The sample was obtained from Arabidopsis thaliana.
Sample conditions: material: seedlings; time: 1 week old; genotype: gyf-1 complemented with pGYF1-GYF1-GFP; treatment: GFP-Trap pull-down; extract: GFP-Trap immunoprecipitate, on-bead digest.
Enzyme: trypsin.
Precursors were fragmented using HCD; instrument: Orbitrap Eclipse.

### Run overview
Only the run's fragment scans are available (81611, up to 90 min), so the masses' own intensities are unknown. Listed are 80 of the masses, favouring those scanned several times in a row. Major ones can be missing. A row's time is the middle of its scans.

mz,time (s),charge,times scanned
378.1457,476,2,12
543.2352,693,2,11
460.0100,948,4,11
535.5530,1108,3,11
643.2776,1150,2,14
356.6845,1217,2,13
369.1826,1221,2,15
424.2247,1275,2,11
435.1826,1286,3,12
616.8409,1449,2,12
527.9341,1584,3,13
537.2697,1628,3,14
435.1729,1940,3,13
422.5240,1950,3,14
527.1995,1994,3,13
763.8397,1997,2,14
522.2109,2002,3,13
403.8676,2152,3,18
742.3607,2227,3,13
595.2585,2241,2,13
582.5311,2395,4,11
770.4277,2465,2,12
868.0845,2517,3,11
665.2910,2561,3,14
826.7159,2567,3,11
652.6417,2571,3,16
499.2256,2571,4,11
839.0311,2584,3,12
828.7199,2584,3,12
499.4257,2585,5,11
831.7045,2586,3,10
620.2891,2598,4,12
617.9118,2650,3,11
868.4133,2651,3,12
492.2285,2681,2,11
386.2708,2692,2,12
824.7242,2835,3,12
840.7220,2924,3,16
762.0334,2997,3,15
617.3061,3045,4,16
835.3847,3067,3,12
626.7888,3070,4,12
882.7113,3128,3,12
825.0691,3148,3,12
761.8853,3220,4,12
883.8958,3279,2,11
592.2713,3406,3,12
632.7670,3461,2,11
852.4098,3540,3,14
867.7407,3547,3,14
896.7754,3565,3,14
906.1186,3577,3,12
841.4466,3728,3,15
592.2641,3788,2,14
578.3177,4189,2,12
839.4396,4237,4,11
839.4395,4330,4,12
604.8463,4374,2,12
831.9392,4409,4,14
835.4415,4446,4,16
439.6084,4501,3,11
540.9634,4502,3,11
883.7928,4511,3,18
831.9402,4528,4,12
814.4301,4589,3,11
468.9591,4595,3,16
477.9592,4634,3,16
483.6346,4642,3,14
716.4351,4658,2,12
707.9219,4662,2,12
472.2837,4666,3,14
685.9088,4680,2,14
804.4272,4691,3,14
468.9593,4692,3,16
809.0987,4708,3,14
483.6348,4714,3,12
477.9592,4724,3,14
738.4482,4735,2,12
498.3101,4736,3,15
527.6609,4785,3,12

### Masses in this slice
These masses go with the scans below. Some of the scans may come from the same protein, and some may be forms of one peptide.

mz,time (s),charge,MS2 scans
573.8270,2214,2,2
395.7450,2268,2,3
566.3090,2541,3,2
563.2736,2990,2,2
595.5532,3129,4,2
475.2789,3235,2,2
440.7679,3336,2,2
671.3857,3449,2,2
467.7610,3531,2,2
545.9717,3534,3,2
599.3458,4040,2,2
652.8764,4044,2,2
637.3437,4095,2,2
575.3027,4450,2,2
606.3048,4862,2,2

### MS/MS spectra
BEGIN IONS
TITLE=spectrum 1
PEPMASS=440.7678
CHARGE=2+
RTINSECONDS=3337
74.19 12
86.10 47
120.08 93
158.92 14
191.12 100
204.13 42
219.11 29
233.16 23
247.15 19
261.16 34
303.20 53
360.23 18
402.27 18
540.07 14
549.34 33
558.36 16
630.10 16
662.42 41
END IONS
Match: AFIFVVGK, probability 99%
From: DEAD-box ATP-dependent RNA helicase 50 (RH50, Q8GUG7)
Identified fragments: 191.12 = a(2), 120.08 = Imm-F, 303.20 = y(3), 86.10 = Imm-L/I, 204.13 = y(2), 662.42 = y(6), 261.16 = int(FI), 549.34 = y(5), 219.11 = b(2), 233.16 = int(FI-CO), 247.15 = int(FV), 360.23 = int(IFV), 402.27 = y(4)

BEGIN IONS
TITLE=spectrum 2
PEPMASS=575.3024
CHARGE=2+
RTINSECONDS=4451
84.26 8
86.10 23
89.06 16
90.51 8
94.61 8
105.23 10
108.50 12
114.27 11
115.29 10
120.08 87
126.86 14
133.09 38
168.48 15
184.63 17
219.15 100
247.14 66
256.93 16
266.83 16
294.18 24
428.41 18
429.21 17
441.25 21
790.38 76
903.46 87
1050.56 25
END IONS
Match: VFIADYFFK, probability 99%
From: beta-galactosidase (AT9943_LOCUS13609, A0A7G2EWN3)
Identified fragments: 219.15 = a(2), 903.46 = y(7), 120.08 = Imm-F, 790.38 = y(6), 247.14 = b(2), 294.18 = y(2), 86.10 = Imm-L/I, 441.25 = y(3)

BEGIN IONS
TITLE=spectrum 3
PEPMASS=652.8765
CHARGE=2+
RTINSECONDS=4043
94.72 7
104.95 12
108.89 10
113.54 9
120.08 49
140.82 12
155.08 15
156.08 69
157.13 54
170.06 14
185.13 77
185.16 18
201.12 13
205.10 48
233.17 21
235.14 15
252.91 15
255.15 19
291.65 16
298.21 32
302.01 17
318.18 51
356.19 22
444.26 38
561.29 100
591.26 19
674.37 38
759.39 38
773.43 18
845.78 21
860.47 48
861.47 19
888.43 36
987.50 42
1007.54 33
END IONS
Match: ALLFSVLPTESK, probability 99%
From: Transmembrane protein (AN1_LOCUS3774, A0A654ERV8)
Identified fragments: 561.29 = y(5), 185.13 = b(2), 157.13 = a(2), 120.08 = Imm-F, 860.47 = y(8), 674.37 = y(6), 1007.54 = y(9), 298.21 = b(3), 773.43 = y(7)

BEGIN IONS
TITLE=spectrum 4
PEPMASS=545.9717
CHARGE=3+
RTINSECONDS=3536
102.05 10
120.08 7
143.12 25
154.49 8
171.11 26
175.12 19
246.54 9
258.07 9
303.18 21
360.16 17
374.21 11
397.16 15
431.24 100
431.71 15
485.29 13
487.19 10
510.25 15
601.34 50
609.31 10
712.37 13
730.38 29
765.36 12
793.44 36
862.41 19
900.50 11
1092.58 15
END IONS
Match: MQHILLGLEGLGAAGR, probability 99%
From: Inositol 1,3,4-trisphosphate 5/6-kinase 4 (ITPK4, O80568)
Identified fragments: 431.24 = y(5), 601.34 = y(7), 793.44 = b(7), 730.38 = y(8), 171.11 = int(LG), 143.12 = int(LG-CO), 303.18 = y(3), 175.12 = y(1), 397.16 = b(3), 1092.58 = b(10), 510.25 = b(4), 712.37 = y(8)-H2O, 900.50 = y(10), 374.21 = y(4), 102.05 = Imm-E

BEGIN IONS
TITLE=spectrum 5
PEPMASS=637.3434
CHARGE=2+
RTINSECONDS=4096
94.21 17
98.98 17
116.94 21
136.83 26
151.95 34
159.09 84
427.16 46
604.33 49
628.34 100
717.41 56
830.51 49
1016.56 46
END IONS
Match: QEWLLAELSGK, probability 90%
From: Phosphoenolpyruvate carboxylase 3 (PPC3, Q84VW9)
Identified fragments: 628.34 = prec-H2O^2, 159.09 = Imm-W, 717.41 = y(7), 604.33 = y(6), 830.51 = y(8), 1016.56 = y(9), 427.16 = b(3)-NH3

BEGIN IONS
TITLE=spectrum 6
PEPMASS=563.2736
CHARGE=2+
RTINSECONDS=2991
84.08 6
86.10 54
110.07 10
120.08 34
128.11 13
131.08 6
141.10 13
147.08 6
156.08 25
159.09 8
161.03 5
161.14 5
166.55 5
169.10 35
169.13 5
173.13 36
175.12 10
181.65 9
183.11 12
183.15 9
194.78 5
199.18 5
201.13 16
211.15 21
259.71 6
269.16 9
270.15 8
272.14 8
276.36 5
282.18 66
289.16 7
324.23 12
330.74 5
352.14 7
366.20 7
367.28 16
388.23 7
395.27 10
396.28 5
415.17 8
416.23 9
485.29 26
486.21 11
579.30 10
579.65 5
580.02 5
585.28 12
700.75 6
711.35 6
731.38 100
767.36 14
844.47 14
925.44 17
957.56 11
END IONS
Match: VTSAGMYFLH, probability 99%
From: Chaperone protein dnaJ 15 (ATJ15, Q9ZSY2)
Identified fragments: 86.10 = Imm-L/I, 173.13 = a(2), 120.08 = Imm-F, 156.08 = y(1), 925.44 = y(8), 201.13 = b(2), 767.36 = y(6), 183.11 = b(2)-H2O, 110.07 = Imm-H, 579.30 = y(4), 269.16 = y(2), 416.23 = y(3), 270.15 = b(3)-H2O, 352.14 = int(GMY)

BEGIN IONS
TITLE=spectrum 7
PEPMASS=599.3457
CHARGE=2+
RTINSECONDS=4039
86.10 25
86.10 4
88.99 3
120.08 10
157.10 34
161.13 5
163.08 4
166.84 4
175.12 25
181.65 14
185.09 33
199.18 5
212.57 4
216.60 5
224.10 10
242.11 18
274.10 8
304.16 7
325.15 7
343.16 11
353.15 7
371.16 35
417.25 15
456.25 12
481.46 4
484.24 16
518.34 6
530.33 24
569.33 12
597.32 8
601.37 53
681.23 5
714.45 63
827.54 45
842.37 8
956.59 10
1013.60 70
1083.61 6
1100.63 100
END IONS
Match: PSGELLALLER, probability 90%
Identified fragments: 1100.63 = y(10), 1013.60 = y(9), 714.45 = y(6), 601.37 = y(5), 827.54 = y(7), 371.16 = b(4), 157.10 = a(2), 185.09 = b(2), 175.12 = y(1), 86.10 = Imm-L/I, 530.33 = y(4), 242.11 = b(3), 484.24 = b(5), 417.25 = y(3), 456.25 = a(5), 569.33 = a(6), 343.16 = a(4), 224.10 = b(3)-H2O, 274.10 = int(SGE), 597.32 = b(6), 304.16 = y(2), 353.15 = b(4)-H2O

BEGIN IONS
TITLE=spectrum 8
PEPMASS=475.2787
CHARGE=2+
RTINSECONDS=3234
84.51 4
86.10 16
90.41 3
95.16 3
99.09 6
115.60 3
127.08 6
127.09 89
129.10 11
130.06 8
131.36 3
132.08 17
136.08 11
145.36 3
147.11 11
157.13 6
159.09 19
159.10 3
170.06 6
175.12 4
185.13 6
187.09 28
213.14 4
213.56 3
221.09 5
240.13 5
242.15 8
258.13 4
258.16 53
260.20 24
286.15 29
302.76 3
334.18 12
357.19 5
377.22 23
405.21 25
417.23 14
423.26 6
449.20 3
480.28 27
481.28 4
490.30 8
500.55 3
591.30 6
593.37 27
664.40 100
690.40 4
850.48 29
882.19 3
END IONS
Match: VWAIGYIK, probability 99%
From: Coatomer subunit beta'-2 (At1g52360, Q9C827) (or a close relative)
Identified fragments: 664.40 = y(6), 258.16 = a(2), 286.15 = b(2), 850.48 = y(7), 480.28 = y(4), 593.37 = y(5), 405.21 = int(AIGY), 260.20 = y(2), 159.09 = Imm-W, 86.10 = Imm-L/I, 417.23 = y(7)-NH3^2, 334.18 = int(IGY), 136.08 = Imm-Y, 129.10 = y(1)-H2O, 147.11 = y(1), 242.15 = int(AIG), 185.13 = int(AI), 423.26 = y(3), 157.13 = int(AI-CO), 221.09 = int(GY), 357.19 = b(3)

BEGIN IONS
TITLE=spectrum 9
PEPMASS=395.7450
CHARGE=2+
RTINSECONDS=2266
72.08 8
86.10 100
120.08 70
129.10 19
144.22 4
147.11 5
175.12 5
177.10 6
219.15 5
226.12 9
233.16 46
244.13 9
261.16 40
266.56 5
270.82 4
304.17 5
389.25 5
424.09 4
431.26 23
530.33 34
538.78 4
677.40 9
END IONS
Match: LFVGLNK, probability 95%
From: Large ribosomal subunit protein eL36x (RPL36C, Q9LZ57) (or a close relative)
Identified fragments: 86.10 = Imm-L/I, 120.08 = Imm-F, 233.16 = a(2), 261.16 = b(2), 530.33 = b(5), 431.26 = y(4), 129.10 = y(1)-H2O, 677.40 = y(6), 244.13 = y(2)-NH3, 72.08 = Imm-V, 147.11 = y(1), 304.17 = int(FVG)

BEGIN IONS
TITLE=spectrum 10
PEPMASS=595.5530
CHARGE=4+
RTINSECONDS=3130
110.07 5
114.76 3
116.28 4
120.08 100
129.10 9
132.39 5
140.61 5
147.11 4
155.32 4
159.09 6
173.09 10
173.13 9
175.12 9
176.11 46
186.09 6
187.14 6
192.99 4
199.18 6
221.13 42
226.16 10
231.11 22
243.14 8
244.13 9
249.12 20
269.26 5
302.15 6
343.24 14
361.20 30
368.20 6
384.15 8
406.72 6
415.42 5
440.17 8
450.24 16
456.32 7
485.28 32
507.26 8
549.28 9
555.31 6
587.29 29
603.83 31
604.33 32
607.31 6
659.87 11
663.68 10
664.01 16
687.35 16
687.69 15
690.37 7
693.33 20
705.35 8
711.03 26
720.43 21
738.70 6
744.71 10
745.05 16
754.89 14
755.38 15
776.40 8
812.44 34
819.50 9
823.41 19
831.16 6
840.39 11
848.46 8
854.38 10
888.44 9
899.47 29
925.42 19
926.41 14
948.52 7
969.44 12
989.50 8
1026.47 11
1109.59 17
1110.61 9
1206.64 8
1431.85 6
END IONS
Match: FTAATLEHGMNPPISPKPEWR, probability 99%
From: Phosphoenolpyruvate carboxylase 3 (PPC3, Q84VW9)
Identified fragments: 120.08 = Imm-F, 221.13 = a(2), 812.44 = y(6), 604.33 = y(10)^2 iso1, 603.83 = y(10)^2, 361.20 = y(2), 899.47 = y(7), 587.29 = y(4), 711.03 = y(19)^3, 231.11 = b(2)-H2O, 249.12 = b(2), 823.41 = y(14)^2, 664.01 = y(17)^3 iso1, 745.05 = y(20)^3 iso1, 450.24 = y(7)^2, 687.35 = y(18)^3, 755.38 = y(13)^2 iso1, 754.89 = y(13)^2, 744.71 = y(20)^3, 226.16 = int(PK), 173.09 = int(TA), 663.68 = y(17)^3, 244.13 = int(TAA), 549.28 = y(14)^3, 175.12 = y(1), 888.44 = b(17)-NH3^2, 440.17 = int(HGMN), 302.15 = b(3)-H2O, 159.09 = Imm-W, 406.72 = y(6)^2, 555.31 = y(9)^2, 110.07 = Imm-H

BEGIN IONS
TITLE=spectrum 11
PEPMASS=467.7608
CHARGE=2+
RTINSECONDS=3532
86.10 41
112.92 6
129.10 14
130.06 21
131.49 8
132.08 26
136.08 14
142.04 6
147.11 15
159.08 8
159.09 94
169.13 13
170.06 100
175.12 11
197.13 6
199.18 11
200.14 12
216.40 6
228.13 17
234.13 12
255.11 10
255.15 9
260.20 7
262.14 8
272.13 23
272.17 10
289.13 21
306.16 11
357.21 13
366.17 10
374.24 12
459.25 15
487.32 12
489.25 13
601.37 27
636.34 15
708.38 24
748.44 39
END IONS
Match: WFNLNLK, probability 99%
From: Chaperone protein dnaJ 15 (ATJ15, Q9ZSY2)
Identified fragments: 159.09 = Imm-W, 86.10 = Imm-L/I, 748.44 = y(6), 601.37 = y(5), 147.11 = y(1), 459.25 = prec-NH3^2, 129.10 = y(1)-H2O, 357.21 = y(3)-NH3, 489.25 = int(FNLN), 374.24 = y(3), 487.32 = y(4), 306.16 = a(2), 260.20 = y(2)

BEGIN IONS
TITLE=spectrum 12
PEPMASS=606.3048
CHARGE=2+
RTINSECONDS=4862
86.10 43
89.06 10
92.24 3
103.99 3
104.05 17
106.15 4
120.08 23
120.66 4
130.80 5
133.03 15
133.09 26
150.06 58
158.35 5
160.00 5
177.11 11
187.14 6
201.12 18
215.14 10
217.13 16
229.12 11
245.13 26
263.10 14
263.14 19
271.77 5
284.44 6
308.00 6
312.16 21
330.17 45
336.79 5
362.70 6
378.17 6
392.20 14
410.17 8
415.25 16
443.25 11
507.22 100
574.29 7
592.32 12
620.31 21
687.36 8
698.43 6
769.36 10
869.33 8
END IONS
Match: LTDLPFFDLM, probability 99%
From: Protoporphyrinogen oxidase 1, chloroplastic (PPOX1, P55826)
Identified fragments: 507.22 = y(4)-H2O, 150.06 = y(1), 330.17 = b(3), 86.10 = Imm-L/I, 245.13 = int(PF), 120.08 = Imm-F, 312.16 = b(3)-H2O, 620.31 = int(PFFDL), 263.14 = y(2), 201.12 = int(DL-CO), 104.05 = Imm-M, 217.13 = int(PF-CO), 415.25 = a(4), 392.20 = int(PFF), 263.10 = int(FD), 229.12 = int(DL), 443.25 = b(4), 769.36 = y(6), 215.14 = b(2), 687.36 = b(6), 410.17 = int(FFD), 187.14 = a(2), 378.17 = y(3)

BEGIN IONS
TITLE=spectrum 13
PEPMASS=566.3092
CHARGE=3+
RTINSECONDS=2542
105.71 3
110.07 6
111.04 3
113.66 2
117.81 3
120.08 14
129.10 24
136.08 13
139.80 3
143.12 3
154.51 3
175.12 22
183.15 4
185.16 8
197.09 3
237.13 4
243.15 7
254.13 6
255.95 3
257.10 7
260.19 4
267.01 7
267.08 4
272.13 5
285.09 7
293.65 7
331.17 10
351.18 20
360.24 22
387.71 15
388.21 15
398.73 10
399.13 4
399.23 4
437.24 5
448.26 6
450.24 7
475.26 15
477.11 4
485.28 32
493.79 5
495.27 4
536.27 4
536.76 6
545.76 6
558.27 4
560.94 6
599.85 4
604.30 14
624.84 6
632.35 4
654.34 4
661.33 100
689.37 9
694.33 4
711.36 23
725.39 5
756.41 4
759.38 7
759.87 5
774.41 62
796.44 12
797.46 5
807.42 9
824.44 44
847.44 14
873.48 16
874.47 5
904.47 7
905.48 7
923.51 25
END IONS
Match: VNHVGFGLVLGEDGKR, probability 99%
From: Arginine--tRNA ligase, chloroplastic/mitochondrial (EMB1027, O23247)
Identified fragments: 661.33 = y(6), 774.41 = y(7), 824.44 = b(8), 923.51 = b(9), 711.36 = b(7), 175.12 = y(1), 360.24 = y(3), 351.18 = b(3), 873.48 = y(8), 387.71 = y(7)^2, 475.26 = y(4), 604.30 = y(5), 120.08 = Imm-F, 796.44 = a(8), 331.17 = y(6)^2, 807.42 = b(8)-NH3, 450.24 = b(4), 293.65 = y(5)-H2O^2, 110.07 = Imm-H, 437.24 = y(8)^2, 493.79 = y(9)^2, 654.34 = b(6), 694.33 = b(7)-NH3, 237.13 = int(HV), 495.27 = y(14)^3, 197.09 = b(2)-NH3

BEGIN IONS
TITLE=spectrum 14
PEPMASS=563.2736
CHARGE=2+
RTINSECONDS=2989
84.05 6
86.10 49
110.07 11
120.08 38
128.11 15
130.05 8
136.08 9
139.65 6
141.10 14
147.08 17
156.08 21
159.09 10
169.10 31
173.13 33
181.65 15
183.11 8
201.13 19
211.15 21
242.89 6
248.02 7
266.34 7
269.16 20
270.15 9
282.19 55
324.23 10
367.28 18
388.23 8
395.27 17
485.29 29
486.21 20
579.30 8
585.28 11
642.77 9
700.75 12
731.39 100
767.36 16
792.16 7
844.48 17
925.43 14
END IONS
Same precursor as scan 6 and at about the same time. Recurring here: that scan's b(2), y(1), y(2), y(4), y(6) and y(8).
Match: VTSAGMYFLH, probability 99%
From: Chaperone protein dnaJ 15 (ATJ15, Q9ZSY2)
Identified fragments: 86.10 = Imm-L/I, 120.08 = Imm-F, 173.13 = a(2), 156.08 = y(1), 269.16 = y(2), 201.13 = b(2), 767.36 = y(6), 925.43 = y(8), 110.07 = Imm-H, 136.08 = Imm-Y, 270.15 = b(3)-H2O, 183.11 = b(2)-H2O, 579.30 = y(4)

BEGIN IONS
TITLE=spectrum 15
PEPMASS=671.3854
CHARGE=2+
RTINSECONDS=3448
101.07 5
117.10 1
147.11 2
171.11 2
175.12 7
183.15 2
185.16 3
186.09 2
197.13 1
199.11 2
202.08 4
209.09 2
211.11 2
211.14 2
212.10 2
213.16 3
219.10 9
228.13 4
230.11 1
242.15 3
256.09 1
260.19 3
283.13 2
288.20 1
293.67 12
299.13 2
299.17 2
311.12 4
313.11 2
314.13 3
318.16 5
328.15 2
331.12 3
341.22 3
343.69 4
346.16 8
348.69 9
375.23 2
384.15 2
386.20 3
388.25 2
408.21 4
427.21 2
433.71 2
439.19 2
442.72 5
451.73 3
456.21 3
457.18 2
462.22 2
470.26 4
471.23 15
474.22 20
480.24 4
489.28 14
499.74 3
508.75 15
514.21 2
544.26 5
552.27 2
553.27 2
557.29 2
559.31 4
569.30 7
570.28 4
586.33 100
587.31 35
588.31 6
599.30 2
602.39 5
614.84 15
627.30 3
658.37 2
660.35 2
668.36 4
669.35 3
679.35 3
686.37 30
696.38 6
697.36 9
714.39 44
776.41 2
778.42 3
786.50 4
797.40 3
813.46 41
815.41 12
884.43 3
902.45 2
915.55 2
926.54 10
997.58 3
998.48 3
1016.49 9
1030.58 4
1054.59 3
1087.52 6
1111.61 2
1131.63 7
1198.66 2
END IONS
Match: LPTDEALLTQLK, probability 90%
From: Eukaryotic translation initiation factor 5A-3 (ELF5A-3, Q9C505)
Identified fragments: 614.84 = y(11)^2, 1131.63 = y(10), 602.39 = y(5), 101.07 = Imm-Q, 1030.58 = y(9), 786.50 = y(7), 627.30 = b(6), 260.19 = y(2), 183.15 = a(2), 915.55 = y(8), 388.25 = y(3), 427.21 = b(4), 147.11 = y(1), 599.30 = a(6), 211.14 = b(2)

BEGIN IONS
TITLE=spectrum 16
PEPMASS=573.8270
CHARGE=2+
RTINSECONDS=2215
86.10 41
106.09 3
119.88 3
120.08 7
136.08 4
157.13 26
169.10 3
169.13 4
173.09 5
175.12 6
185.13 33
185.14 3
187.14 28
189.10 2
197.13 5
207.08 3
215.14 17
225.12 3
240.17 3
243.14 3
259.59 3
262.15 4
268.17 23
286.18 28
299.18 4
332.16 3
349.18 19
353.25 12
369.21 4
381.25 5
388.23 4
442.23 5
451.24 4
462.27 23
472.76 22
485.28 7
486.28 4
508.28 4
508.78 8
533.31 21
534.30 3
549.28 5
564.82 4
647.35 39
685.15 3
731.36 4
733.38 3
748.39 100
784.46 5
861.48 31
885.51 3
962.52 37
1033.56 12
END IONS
Match: LATLTNAISSR, probability 99%
From: ATP synthase protein MI25 (ATP4, Q04613)
Identified fragments: 748.39 = y(7), 86.10 = Imm-L/I, 647.35 = y(6), 962.52 = y(9), 185.13 = b(2), 861.48 = y(8), 286.18 = b(3), 187.14 = int(TL-CO), 157.13 = a(2), 268.17 = b(3)-H2O, 462.27 = y(4), 472.76 = y(9)-H2O^2, 533.31 = y(5), 349.18 = y(3), 215.14 = int(TL), 1033.56 = y(10), 508.78 = y(10)-NH3^2, 175.12 = y(1), 173.09 = int(AT), 197.13 = int(TL-H2O), 381.25 = b(4)-H2O, 508.28 = y(10)-H2O^2, 262.15 = y(2), 564.82 = prec-H2O^2, 731.36 = y(7)-NH3, 885.51 = b(9), 332.16 = y(3)-NH3

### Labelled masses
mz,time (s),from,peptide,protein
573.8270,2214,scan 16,LATLTNAISSR,ATP4
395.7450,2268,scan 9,LFVGLNK,RPL36C (or a close relative)
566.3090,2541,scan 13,VNHVGFGLVLGEDGKR,EMB1027
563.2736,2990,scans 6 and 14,VTSAGMYFLH,ATJ15
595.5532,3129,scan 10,FTAATLEHGMNPPISPKPEWR,PPC3
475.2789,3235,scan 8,VWAIGYIK,At1g52360 (or a close relative)
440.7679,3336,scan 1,AFIFVVGK,RH50
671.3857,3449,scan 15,LPTDEALLTQLK,ELF5A-3
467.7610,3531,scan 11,WFNLNLK,ATJ15
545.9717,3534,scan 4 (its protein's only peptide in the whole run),MQHILLGLEGLGAAGR,ITPK4 (rests on one peptide)
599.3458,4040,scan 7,PSGELLALLER,-
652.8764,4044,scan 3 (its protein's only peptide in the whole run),ALLFSVLPTESK,Transmembrane protein (A0A654ERV8) (rests on one peptide)
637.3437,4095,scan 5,QEWLLAELSGK,PPC3
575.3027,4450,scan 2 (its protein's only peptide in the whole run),VFIADYFFK,beta-galactosidase (A0A7G2EWN3) (rests on one peptide)
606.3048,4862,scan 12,LTDLPFFDLM,PPOX1

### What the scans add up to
- Scans 5 and 10: 2 peptides of Phosphoenolpyruvate carboxylase 3 (PPC3, Q84VW9). These scans cover residues 484-494 and 691-711 of its 968 residues.
- Scans 6, 11 and 14: 2 peptides of Chaperone protein dnaJ 15 (ATJ15, Q9ZSY2). These scans cover residues 210-219 and 397-403 of its 410 residues.